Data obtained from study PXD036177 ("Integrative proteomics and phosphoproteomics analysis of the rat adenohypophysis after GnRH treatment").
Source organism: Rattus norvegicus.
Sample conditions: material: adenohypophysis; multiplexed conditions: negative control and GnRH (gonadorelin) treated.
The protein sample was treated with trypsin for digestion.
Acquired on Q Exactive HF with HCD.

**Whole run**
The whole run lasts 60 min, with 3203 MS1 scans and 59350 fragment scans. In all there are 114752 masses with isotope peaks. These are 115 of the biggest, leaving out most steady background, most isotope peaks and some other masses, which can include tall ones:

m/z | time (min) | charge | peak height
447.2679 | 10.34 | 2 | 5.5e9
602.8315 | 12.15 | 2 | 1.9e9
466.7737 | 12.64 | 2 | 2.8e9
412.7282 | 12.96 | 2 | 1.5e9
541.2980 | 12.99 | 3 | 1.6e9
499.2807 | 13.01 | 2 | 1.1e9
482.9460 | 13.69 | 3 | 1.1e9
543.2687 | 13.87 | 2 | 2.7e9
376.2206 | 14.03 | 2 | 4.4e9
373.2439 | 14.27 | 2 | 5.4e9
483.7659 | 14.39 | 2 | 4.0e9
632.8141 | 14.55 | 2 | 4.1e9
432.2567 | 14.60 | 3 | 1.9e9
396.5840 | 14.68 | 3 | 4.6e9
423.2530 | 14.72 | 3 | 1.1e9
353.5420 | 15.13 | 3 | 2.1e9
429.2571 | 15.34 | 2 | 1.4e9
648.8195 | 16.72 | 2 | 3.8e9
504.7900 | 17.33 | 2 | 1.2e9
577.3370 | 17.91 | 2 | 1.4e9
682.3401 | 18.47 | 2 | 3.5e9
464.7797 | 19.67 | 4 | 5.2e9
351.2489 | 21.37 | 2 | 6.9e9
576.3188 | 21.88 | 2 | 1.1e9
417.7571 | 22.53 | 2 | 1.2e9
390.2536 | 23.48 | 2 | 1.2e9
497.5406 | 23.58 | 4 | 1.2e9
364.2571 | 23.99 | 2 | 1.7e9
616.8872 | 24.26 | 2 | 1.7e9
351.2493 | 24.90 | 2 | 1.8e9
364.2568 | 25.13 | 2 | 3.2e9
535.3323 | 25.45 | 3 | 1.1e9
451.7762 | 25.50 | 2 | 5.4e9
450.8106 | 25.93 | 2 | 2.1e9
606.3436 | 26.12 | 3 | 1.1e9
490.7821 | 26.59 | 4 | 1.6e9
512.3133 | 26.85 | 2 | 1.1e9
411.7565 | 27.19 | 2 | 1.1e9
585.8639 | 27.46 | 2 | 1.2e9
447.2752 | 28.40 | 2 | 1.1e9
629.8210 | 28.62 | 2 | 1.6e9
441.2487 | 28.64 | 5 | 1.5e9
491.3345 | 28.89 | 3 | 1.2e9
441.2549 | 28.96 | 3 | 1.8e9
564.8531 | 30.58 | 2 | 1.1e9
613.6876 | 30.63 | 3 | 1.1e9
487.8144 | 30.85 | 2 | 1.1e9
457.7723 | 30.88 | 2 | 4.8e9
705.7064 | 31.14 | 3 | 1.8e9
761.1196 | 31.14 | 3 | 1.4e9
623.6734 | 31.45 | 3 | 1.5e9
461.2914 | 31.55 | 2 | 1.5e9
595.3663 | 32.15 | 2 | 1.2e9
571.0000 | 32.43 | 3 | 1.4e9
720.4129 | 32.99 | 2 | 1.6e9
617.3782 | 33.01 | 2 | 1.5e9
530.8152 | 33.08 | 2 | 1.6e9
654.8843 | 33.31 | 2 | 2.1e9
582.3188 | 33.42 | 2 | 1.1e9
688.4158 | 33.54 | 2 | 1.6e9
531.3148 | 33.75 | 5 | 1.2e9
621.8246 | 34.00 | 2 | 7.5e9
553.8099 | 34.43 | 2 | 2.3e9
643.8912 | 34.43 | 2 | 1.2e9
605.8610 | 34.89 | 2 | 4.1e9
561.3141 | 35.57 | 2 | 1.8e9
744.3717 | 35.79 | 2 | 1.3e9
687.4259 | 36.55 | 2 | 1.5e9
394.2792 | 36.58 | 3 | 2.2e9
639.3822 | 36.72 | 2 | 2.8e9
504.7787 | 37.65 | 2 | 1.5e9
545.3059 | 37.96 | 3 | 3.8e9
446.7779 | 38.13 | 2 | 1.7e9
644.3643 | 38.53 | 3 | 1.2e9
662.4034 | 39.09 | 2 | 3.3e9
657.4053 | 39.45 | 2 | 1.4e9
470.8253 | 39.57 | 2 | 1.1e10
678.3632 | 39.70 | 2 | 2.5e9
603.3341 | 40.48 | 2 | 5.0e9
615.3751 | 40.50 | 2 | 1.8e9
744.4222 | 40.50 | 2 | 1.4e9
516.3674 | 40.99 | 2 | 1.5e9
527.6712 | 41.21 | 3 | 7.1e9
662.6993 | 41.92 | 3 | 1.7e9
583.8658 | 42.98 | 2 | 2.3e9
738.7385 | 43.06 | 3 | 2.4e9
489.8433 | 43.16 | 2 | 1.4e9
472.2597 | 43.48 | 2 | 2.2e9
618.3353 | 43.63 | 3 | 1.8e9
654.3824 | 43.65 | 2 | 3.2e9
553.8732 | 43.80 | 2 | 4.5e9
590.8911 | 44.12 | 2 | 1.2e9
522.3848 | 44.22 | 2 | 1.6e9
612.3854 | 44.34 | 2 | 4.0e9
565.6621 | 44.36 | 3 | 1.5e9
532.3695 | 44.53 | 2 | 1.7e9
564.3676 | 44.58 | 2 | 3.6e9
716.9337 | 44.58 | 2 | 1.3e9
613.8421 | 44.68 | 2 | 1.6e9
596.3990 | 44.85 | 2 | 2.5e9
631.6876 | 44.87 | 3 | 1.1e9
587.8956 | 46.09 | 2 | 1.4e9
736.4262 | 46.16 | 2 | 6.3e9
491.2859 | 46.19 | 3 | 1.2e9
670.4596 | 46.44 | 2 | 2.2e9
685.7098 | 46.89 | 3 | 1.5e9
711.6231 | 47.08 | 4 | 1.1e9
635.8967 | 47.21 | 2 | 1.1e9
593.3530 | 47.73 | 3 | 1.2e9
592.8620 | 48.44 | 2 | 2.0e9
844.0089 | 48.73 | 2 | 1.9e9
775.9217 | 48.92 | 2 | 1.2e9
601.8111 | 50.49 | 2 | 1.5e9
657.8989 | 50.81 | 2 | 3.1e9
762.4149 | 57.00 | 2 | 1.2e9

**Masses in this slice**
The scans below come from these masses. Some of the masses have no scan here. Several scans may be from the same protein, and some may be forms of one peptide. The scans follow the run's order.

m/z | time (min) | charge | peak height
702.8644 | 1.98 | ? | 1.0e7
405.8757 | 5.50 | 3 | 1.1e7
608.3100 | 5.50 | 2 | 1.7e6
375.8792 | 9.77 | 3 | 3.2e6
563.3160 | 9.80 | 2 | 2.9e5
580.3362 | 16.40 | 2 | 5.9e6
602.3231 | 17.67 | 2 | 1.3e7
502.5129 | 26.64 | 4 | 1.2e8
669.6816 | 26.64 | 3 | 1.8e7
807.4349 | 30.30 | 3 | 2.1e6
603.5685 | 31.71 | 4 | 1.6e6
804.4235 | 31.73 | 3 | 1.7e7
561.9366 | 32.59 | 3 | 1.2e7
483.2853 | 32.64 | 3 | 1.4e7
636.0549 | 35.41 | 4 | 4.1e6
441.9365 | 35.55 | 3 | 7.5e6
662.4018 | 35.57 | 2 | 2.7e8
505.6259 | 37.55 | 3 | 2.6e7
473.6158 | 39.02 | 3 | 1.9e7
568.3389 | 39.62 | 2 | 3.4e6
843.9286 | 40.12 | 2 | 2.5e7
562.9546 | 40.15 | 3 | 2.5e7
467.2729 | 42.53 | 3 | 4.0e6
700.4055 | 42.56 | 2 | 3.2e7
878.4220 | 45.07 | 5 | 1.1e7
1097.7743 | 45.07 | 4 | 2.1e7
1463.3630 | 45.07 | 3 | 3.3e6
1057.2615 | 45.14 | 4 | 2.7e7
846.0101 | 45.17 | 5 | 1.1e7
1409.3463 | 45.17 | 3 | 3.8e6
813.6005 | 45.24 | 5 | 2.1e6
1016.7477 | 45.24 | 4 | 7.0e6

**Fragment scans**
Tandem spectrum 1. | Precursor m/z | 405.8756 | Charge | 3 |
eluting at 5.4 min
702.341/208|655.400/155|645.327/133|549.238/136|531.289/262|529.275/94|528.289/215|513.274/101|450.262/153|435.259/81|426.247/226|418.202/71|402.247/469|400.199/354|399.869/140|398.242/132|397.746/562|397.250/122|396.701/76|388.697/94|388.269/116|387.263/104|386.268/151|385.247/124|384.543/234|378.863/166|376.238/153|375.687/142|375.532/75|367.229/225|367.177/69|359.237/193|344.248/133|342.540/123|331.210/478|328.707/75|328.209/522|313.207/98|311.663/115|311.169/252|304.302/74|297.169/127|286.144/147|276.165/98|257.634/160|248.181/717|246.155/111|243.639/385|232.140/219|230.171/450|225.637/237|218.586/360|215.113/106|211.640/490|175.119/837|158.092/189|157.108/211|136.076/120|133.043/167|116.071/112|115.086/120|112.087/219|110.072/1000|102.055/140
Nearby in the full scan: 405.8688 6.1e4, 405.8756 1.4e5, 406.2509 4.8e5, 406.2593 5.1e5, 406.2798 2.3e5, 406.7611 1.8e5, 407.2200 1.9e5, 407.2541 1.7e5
Proposed sequence: (+229.16)-M(+15.99)HGNEAVGR
Confidence in the match: confident
Assignments: imm. H at 110.072, y1 at 175.119, y3 at 331.210, y4 at 402.247, tag ion at 230.171, parent-17(3+) at 400.199, y5 at 531.289, parent-64(3+) at 384.543, y2 at 232.140, imm. R-17 at 112.087, y1-18 at 157.108, y7 at 702.341, y1-17 at 158.092, b2(2+) at 257.634, b3(2+) at 286.144, imm. E at 102.055, parent-18(3+) at 399.869, y6 at 645.327, y2-17 at 215.113, y5-18 at 513.274

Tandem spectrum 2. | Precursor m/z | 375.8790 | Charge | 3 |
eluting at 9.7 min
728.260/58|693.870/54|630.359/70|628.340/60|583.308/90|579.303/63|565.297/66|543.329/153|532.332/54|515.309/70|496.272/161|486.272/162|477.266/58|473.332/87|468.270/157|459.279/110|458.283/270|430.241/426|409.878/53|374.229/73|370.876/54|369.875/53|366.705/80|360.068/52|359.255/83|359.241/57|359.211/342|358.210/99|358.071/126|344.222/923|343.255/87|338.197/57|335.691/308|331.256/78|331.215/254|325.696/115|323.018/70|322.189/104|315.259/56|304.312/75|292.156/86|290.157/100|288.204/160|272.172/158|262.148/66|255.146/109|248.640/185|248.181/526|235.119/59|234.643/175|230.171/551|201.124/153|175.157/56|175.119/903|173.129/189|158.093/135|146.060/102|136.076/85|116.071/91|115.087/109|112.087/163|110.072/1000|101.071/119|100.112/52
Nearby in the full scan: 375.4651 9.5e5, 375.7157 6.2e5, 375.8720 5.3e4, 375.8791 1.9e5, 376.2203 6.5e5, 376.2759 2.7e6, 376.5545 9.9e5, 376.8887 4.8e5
Proposed sequence: (+229.16)-EHSLASPR
Confidence in the match: fairly confident
Assignments: imm. H at 110.072, y1 at 175.119, tag ion at 230.171, y4 at 430.241, b1 at 359.211, a1 at 331.215, int. SL-28 at 173.129, b2(2+) at 248.640, imm. R-17 at 112.087, b2 at 496.272, y2 at 272.172, int. SL at 201.124, y5 at 543.329, y1-17 at 158.093, y2-17 at 255.146, b3 at 583.308, b3(2+) at 292.156, y6 at 630.359, b3-18 at 565.297, parent-18(3+) at 369.875

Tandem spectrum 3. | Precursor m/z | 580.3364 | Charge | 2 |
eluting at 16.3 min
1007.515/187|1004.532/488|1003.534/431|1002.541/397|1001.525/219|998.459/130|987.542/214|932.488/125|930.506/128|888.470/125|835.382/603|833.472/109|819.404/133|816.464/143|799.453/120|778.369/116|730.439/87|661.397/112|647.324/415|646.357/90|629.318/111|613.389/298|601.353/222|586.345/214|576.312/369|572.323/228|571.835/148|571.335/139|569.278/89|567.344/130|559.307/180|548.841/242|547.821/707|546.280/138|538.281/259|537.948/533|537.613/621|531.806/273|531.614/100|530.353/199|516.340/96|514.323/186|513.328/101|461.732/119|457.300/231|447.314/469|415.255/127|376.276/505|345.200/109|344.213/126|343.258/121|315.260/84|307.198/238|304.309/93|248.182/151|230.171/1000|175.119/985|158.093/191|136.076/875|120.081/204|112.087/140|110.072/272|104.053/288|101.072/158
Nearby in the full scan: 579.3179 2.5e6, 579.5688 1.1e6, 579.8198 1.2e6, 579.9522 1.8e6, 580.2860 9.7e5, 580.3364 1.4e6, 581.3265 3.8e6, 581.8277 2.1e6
Proposed sequence: (+229.16)-NAVSPTSVR
Confidence in the match: fairly confident
Assignments: tag ion at 230.171, y1 at 175.119, b4 at 601.353, y1-17 at 158.093, b3 at 514.323, parent-17(2+) at 571.835, y8 at 816.464, imm. R-17 at 112.087, parent-18(2+) at 571.335, b2 at 415.255, b1 at 344.213, b6 at 799.453, y6-17 at 629.318, y6 at 646.357

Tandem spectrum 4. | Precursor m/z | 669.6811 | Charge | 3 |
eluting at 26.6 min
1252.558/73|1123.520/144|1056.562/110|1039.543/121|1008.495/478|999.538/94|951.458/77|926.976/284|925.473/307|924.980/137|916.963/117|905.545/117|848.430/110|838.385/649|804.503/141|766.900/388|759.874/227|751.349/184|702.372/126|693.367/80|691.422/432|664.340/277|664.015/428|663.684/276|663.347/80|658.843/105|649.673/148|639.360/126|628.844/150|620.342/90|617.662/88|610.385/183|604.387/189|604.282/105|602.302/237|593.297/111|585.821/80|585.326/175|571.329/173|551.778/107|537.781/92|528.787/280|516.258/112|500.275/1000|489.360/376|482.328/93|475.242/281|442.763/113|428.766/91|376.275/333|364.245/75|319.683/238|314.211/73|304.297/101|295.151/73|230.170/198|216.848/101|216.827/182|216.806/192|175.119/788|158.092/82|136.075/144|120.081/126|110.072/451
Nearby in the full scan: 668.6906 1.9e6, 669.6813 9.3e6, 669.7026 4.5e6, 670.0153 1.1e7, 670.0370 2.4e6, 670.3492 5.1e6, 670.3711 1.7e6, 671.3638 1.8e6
Proposed sequence: (+229.16)-RLQQEDGISFEYHR
Confidence in the match: confident
Assignments: b6(2+) at 500.275, y1 at 175.119, y6 at 838.385, y8 at 1008.495, imm. H at 110.072, parent-17(3+) at 664.015, b11(2+) at 766.900, y3 at 475.242, b7(2+) at 528.787, parent-18(3+) at 663.684, tag ion at 230.170, y5 at 751.349, b3-17 at 610.385, b8(2+) at 585.326, b9(2+) at 628.844, y9 at 1123.520, imm. Y at 136.075, b10(2+) at 702.372, imm. F at 120.081, b7-17 at 1039.543, b13(2+) at 916.963, b5(2+) at 442.763, b12(2+) at 848.430, b7 at 1056.562, y4 at 604.282, b6 at 999.538, b2-17 at 482.328, y1-17 at 158.092, b10-18(2+) at 693.367, y7 at 951.458, b3(2+) at 314.211, y2-17 at 295.151, y10 at 1252.558
Looks chimeric with: (+229.16)-HRDYETATLSDIK(+229.16)/3 at m/z 669.70, with y1 at 376.275, y2 at 489.360, y3 at 604.387, y4 at 691.422, y5 at 804.503, y6 at 905.545

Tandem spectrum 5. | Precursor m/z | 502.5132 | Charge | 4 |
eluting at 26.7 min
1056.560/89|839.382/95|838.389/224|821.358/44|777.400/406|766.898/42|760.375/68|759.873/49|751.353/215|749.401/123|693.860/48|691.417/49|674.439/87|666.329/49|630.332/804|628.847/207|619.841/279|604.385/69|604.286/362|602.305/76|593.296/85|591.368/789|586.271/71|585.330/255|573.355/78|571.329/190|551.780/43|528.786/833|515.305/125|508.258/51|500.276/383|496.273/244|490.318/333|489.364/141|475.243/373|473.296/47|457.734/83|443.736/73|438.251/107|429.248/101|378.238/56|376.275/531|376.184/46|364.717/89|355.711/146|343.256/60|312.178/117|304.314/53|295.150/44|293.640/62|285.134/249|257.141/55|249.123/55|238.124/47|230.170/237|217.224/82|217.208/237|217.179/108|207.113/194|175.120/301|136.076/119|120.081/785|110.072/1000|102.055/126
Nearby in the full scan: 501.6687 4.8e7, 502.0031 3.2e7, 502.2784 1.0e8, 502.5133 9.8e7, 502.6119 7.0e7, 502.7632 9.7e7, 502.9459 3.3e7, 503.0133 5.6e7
Same neutral mass as scan 4, at another charge and at about the same time. The peaks in common include that scan's b8(2+), b9(2+), b11(2+), y1, y3, y4, y5 and y6.
Proposed sequence: (+229.16)-RLQQEDGISFEYHR
Confidence in the match: confident
Assignments: imm. H at 110.072, b7(2+) at 528.786, imm. F at 120.081, b6(2+) at 500.276, y3 at 475.243, y4 at 604.286, y1 at 175.120, b9-18(2+) at 619.841, b8(2+) at 585.330, tag ion at 230.170, y6 at 838.389, y5 at 751.353, b9(2+) at 628.847, imm. E at 102.055, imm. Y at 136.076, y2 at 312.178, b7 at 1056.560, y4-18 at 586.271, y4-18(2+) at 293.640, b4(2+) at 378.238, b10-17(2+) at 693.860, y3(2+) at 238.124, y5(2+) at 376.184, y6-17 at 821.358, y2-17 at 295.150, b11(2+) at 766.898

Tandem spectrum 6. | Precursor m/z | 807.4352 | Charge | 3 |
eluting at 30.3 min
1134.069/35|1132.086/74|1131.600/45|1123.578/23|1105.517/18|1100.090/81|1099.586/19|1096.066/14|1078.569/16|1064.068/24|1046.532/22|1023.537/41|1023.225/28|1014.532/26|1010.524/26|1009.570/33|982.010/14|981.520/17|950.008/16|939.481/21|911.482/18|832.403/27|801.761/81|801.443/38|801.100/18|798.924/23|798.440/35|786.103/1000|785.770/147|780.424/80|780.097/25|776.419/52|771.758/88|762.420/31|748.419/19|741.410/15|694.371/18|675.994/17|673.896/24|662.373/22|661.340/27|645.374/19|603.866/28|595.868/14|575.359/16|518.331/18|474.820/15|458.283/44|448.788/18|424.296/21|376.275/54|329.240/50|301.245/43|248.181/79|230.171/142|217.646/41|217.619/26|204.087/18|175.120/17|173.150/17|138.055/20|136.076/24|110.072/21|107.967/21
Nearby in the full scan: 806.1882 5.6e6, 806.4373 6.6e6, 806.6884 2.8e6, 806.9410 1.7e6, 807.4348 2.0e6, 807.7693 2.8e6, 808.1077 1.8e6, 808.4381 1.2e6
Proposed sequence: (+229.16)-VEGFNYAGM(+15.99)GNSTNK(+229.16)K(+229.16)
Confidence in the match: confident
Assignments: parent-64(3+) at 786.103, tag ion at 230.171, parent-17(3+) at 801.761, y1 at 376.275, b5 at 776.419, b1 at 329.240, b2 at 458.283, a1 at 301.245, parent-18(3+) at 801.443, y7(2+) at 603.866, y15-64(2+) at 1014.532, b7 at 1010.524, imm. Y at 136.076, y15(2+) at 1046.532, b4 at 662.373, b6 at 939.481, y3(2+) at 424.296, a5 at 748.419, y5(2+) at 518.331, a6 at 911.482, y6(2+) at 575.359, y14-64(2+) at 950.008, y10(2+) at 741.410, y4(2+) at 474.820, y14(2+) at 982.010

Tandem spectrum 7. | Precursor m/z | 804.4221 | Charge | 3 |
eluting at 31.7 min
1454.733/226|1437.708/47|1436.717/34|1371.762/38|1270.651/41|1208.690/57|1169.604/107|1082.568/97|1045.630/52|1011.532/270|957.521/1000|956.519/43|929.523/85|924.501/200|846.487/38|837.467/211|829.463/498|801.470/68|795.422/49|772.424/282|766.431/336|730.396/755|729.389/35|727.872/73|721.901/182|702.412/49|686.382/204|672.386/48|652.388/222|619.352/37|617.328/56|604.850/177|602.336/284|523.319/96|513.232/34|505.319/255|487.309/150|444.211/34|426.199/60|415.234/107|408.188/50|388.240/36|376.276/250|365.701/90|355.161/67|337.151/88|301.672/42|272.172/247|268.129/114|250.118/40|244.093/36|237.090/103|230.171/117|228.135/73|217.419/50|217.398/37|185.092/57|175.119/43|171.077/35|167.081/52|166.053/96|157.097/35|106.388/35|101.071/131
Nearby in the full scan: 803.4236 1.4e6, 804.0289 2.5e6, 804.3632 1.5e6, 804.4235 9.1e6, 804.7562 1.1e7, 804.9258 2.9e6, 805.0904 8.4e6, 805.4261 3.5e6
Proposed sequence: (+229.16)-ASVDQVQPSTSASSANFEK(+229.16)
Confidence in the match: confident
Assignments: b7 at 957.521, b5 at 730.396, b6 at 829.463, y4 at 766.431, b4 at 602.336, y7 at 1011.532, y2 at 505.319, y1 at 376.276, y12 at 1454.733, y3 at 652.388, y5 at 837.467, y6 at 924.501, b3 at 487.309, imm. Q at 101.071, tag ion at 230.171, y9 at 1169.604, y8 at 1082.568, a7 at 929.523, int. QV at 228.135, y12(2+) at 727.872, a6 at 801.470, int. PS at 185.092, int. PS-18 at 167.081, y12-17 at 1437.708, y10 at 1270.651, int. DQ at 244.093, b2 at 388.240, int. PS-28 at 157.097, int. PSTSA at 444.211, y12-18 at 1436.717

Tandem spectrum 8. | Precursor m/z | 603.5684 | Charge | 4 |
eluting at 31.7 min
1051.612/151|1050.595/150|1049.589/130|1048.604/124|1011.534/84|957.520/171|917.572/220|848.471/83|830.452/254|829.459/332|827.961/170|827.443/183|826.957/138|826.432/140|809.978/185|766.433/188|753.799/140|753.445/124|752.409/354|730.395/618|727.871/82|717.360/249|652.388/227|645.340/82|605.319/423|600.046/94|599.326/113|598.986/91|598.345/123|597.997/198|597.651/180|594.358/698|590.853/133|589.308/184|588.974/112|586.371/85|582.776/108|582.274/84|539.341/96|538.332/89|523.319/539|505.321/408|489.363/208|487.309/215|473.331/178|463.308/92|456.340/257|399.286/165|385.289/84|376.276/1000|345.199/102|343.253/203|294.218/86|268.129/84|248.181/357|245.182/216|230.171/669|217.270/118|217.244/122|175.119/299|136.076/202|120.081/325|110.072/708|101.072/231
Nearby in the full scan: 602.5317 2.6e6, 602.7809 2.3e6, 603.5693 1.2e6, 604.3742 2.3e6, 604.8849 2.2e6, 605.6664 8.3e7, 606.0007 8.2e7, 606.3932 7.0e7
The same neutral mass as scan 7, in a different charge state and at about the same time. The peaks in common include scan 7's b6, b7, y1, y2, y3, y4, y7 and y12(2+).
Proposed sequence: (+229.16)-ASVDQVQPSTSASSANFEK(+229.16)
Confidence in the match: confident
Assignments: y1 at 376.276, tag ion at 230.171, b5 at 730.395, y2 at 505.321, b6 at 829.459, imm. F at 120.081, imm. Q at 101.072, y3 at 652.388, b3 at 487.309, y4 at 766.433, b7 at 957.520, y7 at 1011.534, y12(2+) at 727.871

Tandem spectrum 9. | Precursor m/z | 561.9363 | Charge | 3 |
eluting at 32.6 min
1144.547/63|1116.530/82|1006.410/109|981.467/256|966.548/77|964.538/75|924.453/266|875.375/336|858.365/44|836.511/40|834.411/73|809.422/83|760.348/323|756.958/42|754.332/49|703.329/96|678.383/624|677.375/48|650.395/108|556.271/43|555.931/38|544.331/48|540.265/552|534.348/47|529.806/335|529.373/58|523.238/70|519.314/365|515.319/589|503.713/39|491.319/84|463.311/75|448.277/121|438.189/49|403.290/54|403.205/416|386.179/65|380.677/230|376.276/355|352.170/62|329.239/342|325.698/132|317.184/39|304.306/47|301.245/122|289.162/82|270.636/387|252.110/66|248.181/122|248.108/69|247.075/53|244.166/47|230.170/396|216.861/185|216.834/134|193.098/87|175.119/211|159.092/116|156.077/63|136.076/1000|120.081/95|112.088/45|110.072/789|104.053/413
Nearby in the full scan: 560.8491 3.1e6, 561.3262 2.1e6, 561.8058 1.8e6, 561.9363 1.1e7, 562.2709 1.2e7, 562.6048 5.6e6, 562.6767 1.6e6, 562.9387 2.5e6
Proposed sequence: (+229.16)-VWYMDGYHNNR
Confidence in the match: confident
Assignments: imm. Y at 136.076, imm. H at 110.072, b3 at 678.383, b2 at 515.319, y4 at 540.265, y3 at 403.205, imm. M at 104.053, tag ion at 230.170, y4(2+) at 270.636, b1 at 329.239, y7 at 875.375, y6 at 760.348, b5 at 924.453, b6 at 981.467, y6(2+) at 380.677, y1 at 175.119, a1 at 301.245, imm. W at 159.092, y8 at 1006.410, a3 at 650.395, y5 at 703.329, b4 at 809.422, y2 at 289.162, y4-17 at 523.238, int. HN at 252.110, y3-17 at 386.179, b7 at 1144.547, y5(2+) at 352.170, int. MD at 247.075, y7(2+) at 438.189, imm. R-17 at 112.088, y8(2+) at 503.713, parent-18(3+) at 555.931

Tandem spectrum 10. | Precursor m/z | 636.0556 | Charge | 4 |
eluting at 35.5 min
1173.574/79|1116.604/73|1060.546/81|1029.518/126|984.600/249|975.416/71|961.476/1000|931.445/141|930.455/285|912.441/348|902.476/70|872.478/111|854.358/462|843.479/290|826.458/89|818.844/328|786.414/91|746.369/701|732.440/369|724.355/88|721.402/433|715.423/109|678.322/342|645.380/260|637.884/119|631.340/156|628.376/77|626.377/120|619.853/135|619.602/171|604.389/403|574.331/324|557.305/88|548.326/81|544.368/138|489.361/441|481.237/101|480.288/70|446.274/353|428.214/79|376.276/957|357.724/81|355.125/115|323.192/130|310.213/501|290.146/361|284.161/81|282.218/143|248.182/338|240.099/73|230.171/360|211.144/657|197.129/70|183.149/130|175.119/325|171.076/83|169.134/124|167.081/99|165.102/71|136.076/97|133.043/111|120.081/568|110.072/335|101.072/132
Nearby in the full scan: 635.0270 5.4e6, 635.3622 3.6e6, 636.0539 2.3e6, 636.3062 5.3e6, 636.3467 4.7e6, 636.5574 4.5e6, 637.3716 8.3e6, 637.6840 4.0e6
Proposed sequence: (+229.16)-SGTAHEYSSC(+57.02)PDDAIFQSLAR
Confidence in the match: fairly confident
Assignments: imm. F at 120.081, b14(2+) at 854.358, y6 at 721.402, tag ion at 230.171, y4 at 446.274, imm. H at 110.072, b13(2+) at 818.844, y1 at 175.119, y5 at 574.331, imm. Q at 101.072, imm. C(cam) at 133.043, imm. Y at 136.076, y5-17 at 557.305

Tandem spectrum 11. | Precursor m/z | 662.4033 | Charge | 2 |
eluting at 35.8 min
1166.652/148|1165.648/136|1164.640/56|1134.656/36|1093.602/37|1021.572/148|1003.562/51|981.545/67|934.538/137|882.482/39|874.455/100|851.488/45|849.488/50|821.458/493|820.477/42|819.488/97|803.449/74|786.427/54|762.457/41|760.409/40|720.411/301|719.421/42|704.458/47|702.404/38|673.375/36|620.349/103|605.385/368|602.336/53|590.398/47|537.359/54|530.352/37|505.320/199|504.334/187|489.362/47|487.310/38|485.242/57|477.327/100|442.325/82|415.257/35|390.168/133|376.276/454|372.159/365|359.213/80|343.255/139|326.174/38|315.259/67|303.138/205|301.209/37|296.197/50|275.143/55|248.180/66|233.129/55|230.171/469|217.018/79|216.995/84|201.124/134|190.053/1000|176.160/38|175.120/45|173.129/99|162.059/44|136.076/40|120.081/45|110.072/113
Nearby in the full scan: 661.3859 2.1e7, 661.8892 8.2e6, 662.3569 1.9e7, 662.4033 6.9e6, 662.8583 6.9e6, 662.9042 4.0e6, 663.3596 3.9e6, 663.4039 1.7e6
Proposed sequence: (+229.16)-IVYVN(+0.98)EK(+229.16)
Confidence in the match: confident
Assignments: tag ion at 230.171, y1 at 376.276, b3 at 605.385, y2 at 505.320, b1 at 343.255, y3 at 620.349, b5 at 819.488, b2 at 442.325, a1 at 315.259, y6 at 981.545, y3-18 at 602.336, b4 at 704.458, y4 at 719.421, imm. Y at 136.076, y5 at 882.482, y2-18 at 487.310

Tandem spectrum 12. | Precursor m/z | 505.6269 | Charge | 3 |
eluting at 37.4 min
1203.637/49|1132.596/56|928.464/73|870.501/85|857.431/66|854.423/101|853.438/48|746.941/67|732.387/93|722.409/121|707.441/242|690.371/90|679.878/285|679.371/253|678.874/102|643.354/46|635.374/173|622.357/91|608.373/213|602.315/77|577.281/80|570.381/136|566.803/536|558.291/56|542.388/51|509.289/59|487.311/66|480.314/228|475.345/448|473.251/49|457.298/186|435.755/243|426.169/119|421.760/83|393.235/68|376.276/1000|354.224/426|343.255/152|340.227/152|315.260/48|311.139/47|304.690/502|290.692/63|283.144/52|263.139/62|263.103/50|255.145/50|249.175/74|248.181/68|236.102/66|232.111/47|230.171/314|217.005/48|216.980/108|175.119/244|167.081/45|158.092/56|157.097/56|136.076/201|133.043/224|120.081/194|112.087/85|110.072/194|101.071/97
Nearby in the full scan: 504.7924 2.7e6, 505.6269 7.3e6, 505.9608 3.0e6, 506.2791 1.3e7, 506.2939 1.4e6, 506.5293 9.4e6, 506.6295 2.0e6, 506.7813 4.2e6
Proposed sequence: (+229.16)-LQHVPPDIGGPR
Confidence in the match: tentative
Assignments: b3(2+) at 304.690, b4(2+) at 354.224, tag ion at 230.171, y1 at 175.119, b4 at 707.441, b3 at 608.373, imm. H at 110.072, b1 at 343.255, imm. Q at 101.071, b10(2+) at 622.357, imm. R-17 at 112.087, y1-17 at 158.092, y2-17 at 255.145, a1 at 315.260
Looks chimeric with: (+229.16)-LHQVYFDAPSC(+57.02)VK(+229.16)/4 at m/z 506.28, with y1 at 376.276, y2 at 475.345, b2 at 480.314, y3 at 635.374, y4 at 722.409, b5 at 870.501, b7 at 1132.596, b8 at 1203.637

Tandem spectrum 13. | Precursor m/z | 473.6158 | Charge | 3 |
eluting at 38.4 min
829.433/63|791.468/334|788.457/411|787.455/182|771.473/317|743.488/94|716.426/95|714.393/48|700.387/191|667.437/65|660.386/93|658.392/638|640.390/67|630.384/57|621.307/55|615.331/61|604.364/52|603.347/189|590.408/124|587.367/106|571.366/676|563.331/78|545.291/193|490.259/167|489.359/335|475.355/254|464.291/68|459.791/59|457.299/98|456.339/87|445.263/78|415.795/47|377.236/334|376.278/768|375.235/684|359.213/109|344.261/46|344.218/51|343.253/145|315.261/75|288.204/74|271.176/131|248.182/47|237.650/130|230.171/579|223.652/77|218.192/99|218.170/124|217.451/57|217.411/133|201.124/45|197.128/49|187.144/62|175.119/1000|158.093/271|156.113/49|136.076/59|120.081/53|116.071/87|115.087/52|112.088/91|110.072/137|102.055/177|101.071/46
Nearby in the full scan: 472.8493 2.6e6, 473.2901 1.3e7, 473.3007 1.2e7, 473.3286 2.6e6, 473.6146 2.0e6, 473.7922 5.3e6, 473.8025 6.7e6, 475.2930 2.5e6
Proposed sequence: (+229.16)-FPPEETLK(+229.16)
Confidence in the match: confident
Assignments: y1 at 376.278, tag ion at 230.171, y2 at 489.359, b1 at 377.236, b4 at 700.387, imm. E at 102.055, y3 at 590.408, b5 at 829.433, imm. F at 120.081

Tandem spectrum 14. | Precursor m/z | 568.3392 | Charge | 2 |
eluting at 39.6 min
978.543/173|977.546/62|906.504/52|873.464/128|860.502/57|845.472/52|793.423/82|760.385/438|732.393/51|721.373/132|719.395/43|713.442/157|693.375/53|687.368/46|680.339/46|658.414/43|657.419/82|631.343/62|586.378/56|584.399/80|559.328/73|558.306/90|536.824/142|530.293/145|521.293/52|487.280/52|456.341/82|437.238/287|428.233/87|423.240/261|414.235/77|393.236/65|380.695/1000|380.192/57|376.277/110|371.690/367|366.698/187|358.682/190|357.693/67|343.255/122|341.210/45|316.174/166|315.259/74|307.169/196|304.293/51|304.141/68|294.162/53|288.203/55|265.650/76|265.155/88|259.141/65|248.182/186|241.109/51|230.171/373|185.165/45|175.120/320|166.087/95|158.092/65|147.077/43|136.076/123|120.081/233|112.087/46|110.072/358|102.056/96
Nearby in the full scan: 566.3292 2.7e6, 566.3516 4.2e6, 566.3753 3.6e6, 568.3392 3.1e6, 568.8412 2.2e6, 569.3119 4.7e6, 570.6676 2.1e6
Proposed sequence: (+229.16)-LIQEFTR
Confidence in the match: confident
Assignments: tag ion at 230.171, y1 at 175.120, y3 at 423.240, imm. F at 120.081, b4 at 713.442, b1 at 343.255, imm. E at 102.056, y6 at 793.423, b2 at 456.341, b3 at 584.399, a1 at 315.259, y2-17 at 259.141, y1-17 at 158.092, y5 at 680.339, imm. R-17 at 112.087

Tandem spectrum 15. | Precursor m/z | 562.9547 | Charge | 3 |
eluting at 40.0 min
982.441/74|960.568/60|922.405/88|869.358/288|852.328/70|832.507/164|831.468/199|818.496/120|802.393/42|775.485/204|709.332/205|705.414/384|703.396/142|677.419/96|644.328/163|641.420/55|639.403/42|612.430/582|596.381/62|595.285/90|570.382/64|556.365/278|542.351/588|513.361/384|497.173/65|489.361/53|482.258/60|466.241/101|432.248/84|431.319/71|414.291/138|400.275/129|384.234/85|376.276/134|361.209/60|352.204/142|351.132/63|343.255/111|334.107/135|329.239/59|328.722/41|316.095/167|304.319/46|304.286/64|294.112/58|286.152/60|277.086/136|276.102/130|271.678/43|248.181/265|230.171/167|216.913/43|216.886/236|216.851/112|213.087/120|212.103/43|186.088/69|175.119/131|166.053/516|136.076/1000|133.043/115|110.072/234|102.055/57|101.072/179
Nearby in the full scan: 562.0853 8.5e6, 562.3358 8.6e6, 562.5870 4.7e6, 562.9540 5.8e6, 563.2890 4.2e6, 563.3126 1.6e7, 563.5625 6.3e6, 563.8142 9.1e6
Proposed sequence: (+229.16)-LAQYLC(+57.02)NEYQR
Confidence in the match: confident
Assignments: imm. Y at 136.076, b3 at 542.351, b4 at 705.414, y6 at 869.358, y5 at 709.332, imm. Q at 101.072, tag ion at 230.171, b2 at 414.291, y1 at 175.119, b5 at 818.496, imm. C(cam) at 133.043, b1 at 343.255, y3 at 466.241, a4 at 677.419, y4 at 595.285, y7 at 982.441, y6-17 at 852.328, y2-17 at 286.152, imm. E at 102.055

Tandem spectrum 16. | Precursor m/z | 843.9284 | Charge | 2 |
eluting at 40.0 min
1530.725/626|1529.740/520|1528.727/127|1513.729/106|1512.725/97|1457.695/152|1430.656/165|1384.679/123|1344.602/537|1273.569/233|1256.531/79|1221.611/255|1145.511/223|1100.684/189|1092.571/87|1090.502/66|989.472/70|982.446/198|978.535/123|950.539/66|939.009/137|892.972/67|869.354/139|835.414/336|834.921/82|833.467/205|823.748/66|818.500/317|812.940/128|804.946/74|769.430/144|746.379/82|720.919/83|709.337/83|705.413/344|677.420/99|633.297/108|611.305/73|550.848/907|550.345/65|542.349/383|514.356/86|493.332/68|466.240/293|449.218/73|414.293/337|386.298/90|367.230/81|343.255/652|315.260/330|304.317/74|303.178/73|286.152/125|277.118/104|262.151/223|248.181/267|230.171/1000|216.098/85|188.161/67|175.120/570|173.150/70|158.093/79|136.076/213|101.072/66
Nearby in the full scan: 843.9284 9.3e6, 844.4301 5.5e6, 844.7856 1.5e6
The same neutral mass as scan 15, at another charge and at about the same time. Recurring here: scan 15's b3, b4, b5, y1, y3, y5, y6 and y7.
Proposed sequence: (+229.16)-LAQYLC(+57.02)NEYQR
Confidence in the match: confident
Assignments: tag ion at 230.171, b1 at 343.255, y1 at 175.120, y10 at 1344.602, b3 at 542.349, b4 at 705.413, b2 at 414.293, parent-17(2+) at 835.414, a1 at 315.260, b5 at 818.500, y3 at 466.240, b8 at 1221.611, y9 at 1273.569, y8 at 1145.511, imm. Y at 136.076, y7 at 982.446, y6 at 869.354, y2-17 at 286.152, b6 at 978.535, b9 at 1384.679, b10 isotope at 1513.729, a4 at 677.420, b10 at 1512.725, a2 at 386.298, b7 at 1092.571, a3 at 514.356, y5 at 709.337, parent-18(2+) at 834.921, y1-17 at 158.093, y9-17 at 1256.531, y2 at 303.178, y3-17 at 449.218, imm. Q at 101.072, a6 at 950.539

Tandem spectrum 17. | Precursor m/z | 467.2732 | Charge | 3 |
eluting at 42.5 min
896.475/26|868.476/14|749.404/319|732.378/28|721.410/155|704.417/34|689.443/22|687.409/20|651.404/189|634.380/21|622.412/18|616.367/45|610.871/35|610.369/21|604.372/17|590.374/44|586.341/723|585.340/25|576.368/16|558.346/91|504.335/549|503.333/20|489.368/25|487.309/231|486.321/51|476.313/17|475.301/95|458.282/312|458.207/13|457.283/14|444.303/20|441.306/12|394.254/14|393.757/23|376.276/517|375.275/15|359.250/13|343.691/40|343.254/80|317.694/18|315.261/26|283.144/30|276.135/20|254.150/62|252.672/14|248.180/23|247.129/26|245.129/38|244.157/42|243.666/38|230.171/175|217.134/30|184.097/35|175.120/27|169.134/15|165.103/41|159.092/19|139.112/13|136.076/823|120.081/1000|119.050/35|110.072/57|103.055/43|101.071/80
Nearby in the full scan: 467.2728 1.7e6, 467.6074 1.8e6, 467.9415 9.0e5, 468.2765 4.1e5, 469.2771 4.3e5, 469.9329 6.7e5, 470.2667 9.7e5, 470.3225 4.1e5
Proposed sequence: (+229.16)-LN(+0.98)QYFQK(+229.16)
Confidence in the match: confident
Assignments: imm. F at 120.081, imm. Y at 136.076, b3 at 586.341, y2 at 504.335, y1 at 376.276, b4 at 749.404, b2 at 458.282, y2-17 at 487.309, y3 at 651.404, tag ion at 230.171, a4 at 721.410, a3 at 558.346, b1 at 343.254, imm. Q at 101.071, y2-18 at 486.321, y2-17(2+) at 244.157, b4-17 at 732.378, b5 at 896.475, a1 at 315.261, y3-17 at 634.380, int. FQ at 276.135, y3-17(2+) at 317.694, y2(2+) at 252.672, a5 at 868.476, y1-17 at 359.250

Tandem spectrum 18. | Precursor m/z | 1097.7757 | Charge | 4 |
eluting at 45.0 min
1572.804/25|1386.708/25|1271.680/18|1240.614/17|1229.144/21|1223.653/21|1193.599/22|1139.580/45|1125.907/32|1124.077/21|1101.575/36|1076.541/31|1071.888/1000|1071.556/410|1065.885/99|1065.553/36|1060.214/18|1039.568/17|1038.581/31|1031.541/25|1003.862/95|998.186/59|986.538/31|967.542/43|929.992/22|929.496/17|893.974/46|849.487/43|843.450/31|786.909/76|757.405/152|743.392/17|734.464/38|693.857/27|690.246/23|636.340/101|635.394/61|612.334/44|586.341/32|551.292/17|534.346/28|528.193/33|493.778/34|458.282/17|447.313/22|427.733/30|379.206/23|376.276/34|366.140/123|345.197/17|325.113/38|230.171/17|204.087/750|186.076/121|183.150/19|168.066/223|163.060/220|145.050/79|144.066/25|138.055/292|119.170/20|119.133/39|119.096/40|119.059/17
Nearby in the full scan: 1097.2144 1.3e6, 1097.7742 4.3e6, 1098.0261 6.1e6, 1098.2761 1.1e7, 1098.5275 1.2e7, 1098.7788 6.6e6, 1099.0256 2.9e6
Proposed sequence: (+229.16)-DLQGNPIAN(+1378.48)ATISVDGIDHDVTSAK(+229.16)
Confidence in the match: fairly confident
Assignments: Y1(3+) isotope at 1071.888, oxonium HexNAc at 204.087, Y1(3+) at 1071.556, oxonium HexNAc fragment at 138.055, oxonium HexNAc-2H2O at 168.066, b5 at 757.405, oxonium HexHexNAc at 366.140, oxonium HexNAc-H2O at 186.076, y10(2+) at 636.340, Y0(3+) at 1003.862, y13(2+) at 786.909, y4 at 635.394, y15(2+) at 893.974, b7 at 967.542, y6 at 849.487, y5 at 734.464, y8 at 1101.575, y7(2+) at 493.778, y1 at 376.276, oxonium Hex2HexNAc at 528.193, b3 at 586.341, b8 at 1038.581, y14(2+) at 843.450, y3 at 534.346, y11(2+) at 693.857, oxonium HexNAc fragment at 144.066, y13 at 1572.804, y11 at 1386.708, y2 at 447.313, y16(2+) isotope at 929.992, b10 at 1223.653, y10 at 1271.680, y16(2+) at 929.496, y12(2+) at 743.392, y8(2+) at 551.292, b1 at 345.197, b2 at 458.282, tag ion at 230.171

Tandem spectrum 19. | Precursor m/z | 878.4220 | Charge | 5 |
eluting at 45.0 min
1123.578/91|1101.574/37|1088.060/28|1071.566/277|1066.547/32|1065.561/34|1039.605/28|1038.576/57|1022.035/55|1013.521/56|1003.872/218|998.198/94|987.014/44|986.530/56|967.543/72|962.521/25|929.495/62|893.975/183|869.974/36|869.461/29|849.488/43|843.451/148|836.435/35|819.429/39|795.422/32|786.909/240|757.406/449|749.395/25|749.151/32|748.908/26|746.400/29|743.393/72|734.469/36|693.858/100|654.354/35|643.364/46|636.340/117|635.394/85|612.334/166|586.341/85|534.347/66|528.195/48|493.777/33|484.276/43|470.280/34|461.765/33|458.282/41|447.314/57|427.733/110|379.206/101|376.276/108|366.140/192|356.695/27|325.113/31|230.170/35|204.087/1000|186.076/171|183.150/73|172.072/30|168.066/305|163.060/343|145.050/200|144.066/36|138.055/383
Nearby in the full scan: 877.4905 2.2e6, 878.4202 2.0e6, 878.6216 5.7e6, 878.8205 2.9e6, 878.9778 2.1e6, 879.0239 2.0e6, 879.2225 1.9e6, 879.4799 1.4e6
Proposed sequence: (+229.16)-DLQGNPIAN(+1378.48)ATISVDGIDHDVTSAK(+229.16)
Confidence in the match: fairly confident
Assignments: oxonium HexNAc at 204.087, b5 at 757.406, oxonium HexNAc fragment at 138.055, oxonium HexNAc-2H2O at 168.066, Y1(3+) at 1071.566, y13(2+) at 786.909, Y0(3+) at 1003.872, oxonium HexHexNAc at 366.140, y15(2+) at 893.975, oxonium HexNAc-H2O at 186.076, y14(2+) at 843.451, y10(2+) at 636.340, y1 at 376.276, y11(2+) at 693.858, y4 at 635.394, b3 at 586.341, b7 at 967.543, y12(2+) at 743.393, y3 at 534.347, y16(2+) at 929.495, b8 at 1038.576, y2 at 447.314, y18-17(2+) at 1013.521, y18(2+) at 1022.035, oxonium Hex2HexNAc at 528.195, b4 at 643.364, y6 at 849.488, b2 at 458.282, y8 at 1101.574, y5 at 734.469, oxonium HexNAc fragment at 144.066, tag ion at 230.170, y7(2+) at 493.777, int. GN at 172.072

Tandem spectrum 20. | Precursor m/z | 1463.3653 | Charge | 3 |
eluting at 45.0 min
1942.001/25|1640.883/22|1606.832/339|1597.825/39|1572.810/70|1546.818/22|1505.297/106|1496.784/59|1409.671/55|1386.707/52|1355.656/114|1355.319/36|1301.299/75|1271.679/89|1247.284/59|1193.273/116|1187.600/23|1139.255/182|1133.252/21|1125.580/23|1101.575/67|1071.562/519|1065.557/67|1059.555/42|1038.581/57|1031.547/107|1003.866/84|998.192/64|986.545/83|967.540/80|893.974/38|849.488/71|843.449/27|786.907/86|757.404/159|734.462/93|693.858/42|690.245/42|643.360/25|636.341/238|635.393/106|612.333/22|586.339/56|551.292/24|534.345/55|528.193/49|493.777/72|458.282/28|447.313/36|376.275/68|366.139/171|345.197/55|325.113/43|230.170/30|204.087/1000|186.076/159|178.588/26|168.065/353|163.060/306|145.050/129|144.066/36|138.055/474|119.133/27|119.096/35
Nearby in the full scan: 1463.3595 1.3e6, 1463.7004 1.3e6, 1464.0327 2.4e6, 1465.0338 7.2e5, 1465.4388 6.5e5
Proposed sequence: (+229.16)-DLQGNPIAN(+1378.48)ATISVDGIDHDVTSAK(+229.16)
Confidence in the match: fairly confident
Assignments: oxonium HexNAc at 204.087, Y1(3+) at 1071.562, oxonium HexNAc fragment at 138.055, oxonium HexNAc-2H2O at 168.065, y10(2+) at 636.341, Y2(3+) at 1139.255, oxonium HexHexNAc at 366.139, oxonium HexNAc-H2O at 186.076, b5 at 757.404, Y3(3+) at 1193.273, Y0(2+) at 1505.297, y4 at 635.393, y5 at 734.462, y10 at 1271.679, y13(2+) at 786.907, Y0(3+) at 1003.866, y7 at 986.545, b7 at 967.540, Y5(3+) at 1301.299, y7(2+) at 493.777, y6 at 849.488, y13 at 1572.810, y1 at 376.275, y8 at 1101.575, Y4(3+) at 1247.284, b8 at 1038.581, b3 at 586.339, y3 at 534.345, b1 at 345.197, y11 at 1386.707, oxonium Hex2HexNAc at 528.193, y11(2+) at 693.858, y15(2+) at 893.974, y2 at 447.313, oxonium HexNAc fragment at 144.066, tag ion at 230.170, b2 at 458.282, y14(2+) at 843.449, b4 at 643.360, y8(2+) at 551.292

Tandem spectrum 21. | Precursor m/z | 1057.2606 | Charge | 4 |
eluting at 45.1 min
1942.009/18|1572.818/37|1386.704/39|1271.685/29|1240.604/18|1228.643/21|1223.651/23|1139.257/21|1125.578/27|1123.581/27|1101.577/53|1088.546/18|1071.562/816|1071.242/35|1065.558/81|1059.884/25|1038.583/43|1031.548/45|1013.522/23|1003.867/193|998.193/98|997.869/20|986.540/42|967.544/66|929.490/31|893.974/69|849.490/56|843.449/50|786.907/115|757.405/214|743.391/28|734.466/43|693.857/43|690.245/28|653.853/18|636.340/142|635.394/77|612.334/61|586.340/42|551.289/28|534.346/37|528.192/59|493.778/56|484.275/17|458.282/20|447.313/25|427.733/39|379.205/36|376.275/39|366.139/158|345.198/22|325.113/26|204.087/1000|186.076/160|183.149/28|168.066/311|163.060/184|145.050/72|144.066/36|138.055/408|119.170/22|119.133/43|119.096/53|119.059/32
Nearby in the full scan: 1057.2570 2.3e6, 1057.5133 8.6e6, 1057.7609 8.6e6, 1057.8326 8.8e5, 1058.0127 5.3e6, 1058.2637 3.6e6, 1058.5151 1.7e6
Proposed sequence: (+229.16)-DLQGNPIAN(+1216.42)ATISVDGIDHDVTSAK(+229.16)
Confidence in the match: fairly confident
Assignments: oxonium HexNAc at 204.087, Y1(3+) at 1071.562, oxonium HexNAc fragment at 138.055, oxonium HexNAc-2H2O at 168.066, b5 at 757.405, Y0(3+) at 1003.867, oxonium HexNAc-H2O at 186.076, oxonium HexHexNAc at 366.139, y10(2+) at 636.340, y13(2+) at 786.907, y4 at 635.394, y15(2+) at 893.974, b7 at 967.544, oxonium Hex2HexNAc at 528.192, y7(2+) at 493.778, y6 at 849.490, y8 at 1101.577, y14(2+) at 843.449, y11(2+) at 693.857, y5 at 734.466, b8 at 1038.583, y7 at 986.540, b3 at 586.340, y1 at 376.275, y11 at 1386.704, y13 at 1572.818, y3 at 534.346, oxonium HexNAc fragment at 144.066, y16(2+) at 929.490, y10 at 1271.685, y12(2+) at 743.391, y8(2+) at 551.289, y2 at 447.313, y18-17(2+) at 1013.522, b10 at 1223.651, b1 at 345.198, Y2(3+) at 1139.257, b2 at 458.282

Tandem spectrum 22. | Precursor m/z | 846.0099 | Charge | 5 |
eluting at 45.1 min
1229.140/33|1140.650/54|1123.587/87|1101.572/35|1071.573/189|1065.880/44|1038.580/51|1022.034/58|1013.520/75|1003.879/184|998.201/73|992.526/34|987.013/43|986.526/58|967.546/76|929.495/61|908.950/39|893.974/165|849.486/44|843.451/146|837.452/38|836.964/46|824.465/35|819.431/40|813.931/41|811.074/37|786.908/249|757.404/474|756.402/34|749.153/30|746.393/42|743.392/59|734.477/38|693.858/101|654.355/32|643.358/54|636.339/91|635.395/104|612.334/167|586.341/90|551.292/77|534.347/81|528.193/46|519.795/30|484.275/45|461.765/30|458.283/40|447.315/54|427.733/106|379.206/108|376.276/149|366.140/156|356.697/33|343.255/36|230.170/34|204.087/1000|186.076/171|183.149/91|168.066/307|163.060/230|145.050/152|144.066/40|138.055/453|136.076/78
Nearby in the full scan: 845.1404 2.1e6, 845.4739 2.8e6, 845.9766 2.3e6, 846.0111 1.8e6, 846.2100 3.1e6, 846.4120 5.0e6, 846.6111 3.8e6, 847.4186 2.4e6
Proposed sequence: (+229.16)-DLQGNPIAN(+1216.42)ATISVDGIDHDVTSAK(+229.16)
Confidence in the match: fairly confident
Assignments: oxonium HexNAc at 204.087, b5 at 757.404, oxonium HexNAc fragment at 138.055, oxonium HexNAc-2H2O at 168.066, y13(2+) at 786.908, Y1(3+) at 1071.573, Y0(3+) at 1003.879, oxonium HexNAc-H2O at 186.076, y15(2+) at 893.974, oxonium HexHexNAc at 366.140, y1 at 376.276, y14(2+) at 843.451, y4 at 635.395, y11(2+) at 693.858, y10(2+) at 636.339, b3 at 586.341, y3 at 534.347, y8(2+) at 551.292, b7 at 967.546, y18-17(2+) at 1013.520, y16(2+) at 929.495, y12(2+) at 743.392, y18(2+) at 1022.034, y2 at 447.315, b4 at 643.358, b8 at 1038.580, oxonium Hex2HexNAc at 528.193, y6 at 849.486, oxonium HexNAc fragment at 144.066, b2 at 458.283, y8 at 1101.572, tag ion at 230.170

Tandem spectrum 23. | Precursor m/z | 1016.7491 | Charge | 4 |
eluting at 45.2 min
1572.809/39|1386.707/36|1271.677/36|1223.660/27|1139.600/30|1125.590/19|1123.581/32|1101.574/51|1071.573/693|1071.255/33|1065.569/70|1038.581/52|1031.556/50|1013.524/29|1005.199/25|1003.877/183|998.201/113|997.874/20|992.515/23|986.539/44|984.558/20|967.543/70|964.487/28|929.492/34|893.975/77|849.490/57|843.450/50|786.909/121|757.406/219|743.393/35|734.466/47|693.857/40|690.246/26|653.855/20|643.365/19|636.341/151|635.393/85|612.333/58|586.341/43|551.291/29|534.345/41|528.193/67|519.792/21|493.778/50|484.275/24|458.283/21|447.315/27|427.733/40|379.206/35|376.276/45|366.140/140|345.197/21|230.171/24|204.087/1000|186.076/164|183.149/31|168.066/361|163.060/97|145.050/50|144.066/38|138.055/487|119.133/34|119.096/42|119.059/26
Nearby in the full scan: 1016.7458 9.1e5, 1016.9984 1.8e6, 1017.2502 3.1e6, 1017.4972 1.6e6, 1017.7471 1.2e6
Proposed sequence: (+229.16)-DLQGNPIAN(+1054.37)ATISVDGIDHDVTSAK(+229.16)
Confidence in the match: fairly confident
Assignments: oxonium HexNAc at 204.087, Y1(3+) at 1071.573, oxonium HexNAc fragment at 138.055, oxonium HexNAc-2H2O at 168.066, b5 at 757.406, Y0(3+) at 1003.877, oxonium HexNAc-H2O at 186.076, y10(2+) at 636.341, oxonium HexHexNAc at 366.140, y13(2+) at 786.909, y4 at 635.393, y15(2+) at 893.975, b7 at 967.543, oxonium Hex2HexNAc at 528.193, y6 at 849.490, b8 at 1038.581, y8 at 1101.574, y14(2+) at 843.450, y7(2+) at 493.778, y5 at 734.466, y1 at 376.276, b3 at 586.341, y3 at 534.345, y11(2+) at 693.857, y13 at 1572.809, oxonium HexNAc fragment at 144.066, y10 at 1271.677, y11 at 1386.707, y12(2+) at 743.393, y16(2+) at 929.492, y8(2+) at 551.291, y18-17(2+) at 1013.524, y2 at 447.315, b10 at 1223.660, tag ion at 230.171, b1 at 345.197, b2 at 458.283, b4 at 643.365

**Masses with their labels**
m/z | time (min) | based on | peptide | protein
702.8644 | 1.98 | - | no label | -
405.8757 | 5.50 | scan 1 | (+229.16)-M(+15.99)HGNEAVGR | Cpe
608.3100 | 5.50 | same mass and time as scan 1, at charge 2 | (+229.16)-M(+15.99)HGNEAVGR | Cpe
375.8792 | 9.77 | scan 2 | (+229.16)-EHSLASPR | Znf830
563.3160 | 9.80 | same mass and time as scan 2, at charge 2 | (+229.16)-EHSLASPR | Znf830
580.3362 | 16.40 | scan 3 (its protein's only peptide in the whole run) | (+229.16)-NAVSPTSVR | Sfxn2 (rests on one peptide)
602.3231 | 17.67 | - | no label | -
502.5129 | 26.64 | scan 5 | (+229.16)-RLQQEDGISFEYHR | Cpe
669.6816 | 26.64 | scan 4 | (+229.16)-RLQQEDGISFEYHR | Cpe
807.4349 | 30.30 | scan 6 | (+229.16)-VEGFNYAGM(+15.99)GNSTNK(+229.16)K(+229.16) | Dhx9
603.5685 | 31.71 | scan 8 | (+229.16)-ASVDQVQPSTSASSANFEK(+229.16) | Znf830
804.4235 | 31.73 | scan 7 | (+229.16)-ASVDQVQPSTSASSANFEK(+229.16) | Znf830
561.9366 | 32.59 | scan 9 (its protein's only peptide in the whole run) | (+229.16)-VWYMDGYHNNR | Olfm1 (rests on one peptide)
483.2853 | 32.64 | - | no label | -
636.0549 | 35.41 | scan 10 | (+229.16)-SGTAHEYSSC(+57.02)PDDAIFQSLAR | Cpe
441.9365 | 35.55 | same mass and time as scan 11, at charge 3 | (+229.16)-IVYVN(+0.98)EK(+229.16) | Cpe
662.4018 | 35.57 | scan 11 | (+229.16)-IVYVN(+0.98)EK(+229.16) | Cpe
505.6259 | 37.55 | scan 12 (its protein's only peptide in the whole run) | (+229.16)-LQHVPPDIGGPR (only a guess) | Msx1, if the peptide is right (rests on one peptide)
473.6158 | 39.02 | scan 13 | (+229.16)-FPPEETLK(+229.16) | Cpe
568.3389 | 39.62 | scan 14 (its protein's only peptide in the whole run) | (+229.16)-LIQEFTR | Mb21d2 (rests on one peptide)
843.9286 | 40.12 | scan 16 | (+229.16)-LAQYLC(+57.02)NEYQR | Cpe
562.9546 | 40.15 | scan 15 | (+229.16)-LAQYLC(+57.02)NEYQR | Cpe
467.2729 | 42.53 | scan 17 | (+229.16)-LN(+0.98)QYFQK(+229.16) | Dhx9
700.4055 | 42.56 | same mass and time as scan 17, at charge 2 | (+229.16)-LN(+0.98)QYFQK(+229.16) | Dhx9
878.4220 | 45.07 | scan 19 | (+229.16)-DLQGNPIAN(+1378.48)ATISVDGIDHDVTSAK(+229.16) | Cpe
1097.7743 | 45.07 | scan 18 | (+229.16)-DLQGNPIAN(+1378.48)ATISVDGIDHDVTSAK(+229.16) | Cpe
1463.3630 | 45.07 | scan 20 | (+229.16)-DLQGNPIAN(+1378.48)ATISVDGIDHDVTSAK(+229.16) | Cpe
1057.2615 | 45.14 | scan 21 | (+229.16)-DLQGNPIAN(+1216.42)ATISVDGIDHDVTSAK(+229.16) | Cpe
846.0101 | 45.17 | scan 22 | (+229.16)-DLQGNPIAN(+1216.42)ATISVDGIDHDVTSAK(+229.16) | Cpe
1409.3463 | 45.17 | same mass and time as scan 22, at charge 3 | (+229.16)-DLQGNPIAN(+1216.42)ATISVDGIDHDVTSAK(+229.16) | Cpe
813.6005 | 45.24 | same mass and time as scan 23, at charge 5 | (+229.16)-DLQGNPIAN(+1054.37)ATISVDGIDHDVTSAK(+229.16) | Cpe
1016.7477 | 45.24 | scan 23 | (+229.16)-DLQGNPIAN(+1054.37)ATISVDGIDHDVTSAK(+229.16) | Cpe

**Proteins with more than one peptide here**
- Scans 1, 4, 5, 10, 11, 13, 15, 16, 18, 19, 20, 21, 22 and 23: 7 peptides of Carboxypeptidase E (Cpe, P15087). These scans cover residues 42-55, 113-121, 127-137, 197-203, 263-283, 348-355 and 382-406 of its 476 residues.
- Scans 2, 7 and 8: 2 peptides of Zinc finger protein 830 (Znf830, Q3MHS2). These scans cover residues 118-136 and 189-196 of its 370 residues.
- Scans 6 and 17: 2 peptides of ATP-dependent RNA helicase A (Dhx9, A0A8I6ABZ7). These scans cover residues 40-55 and 188-194 of its 1392 residues.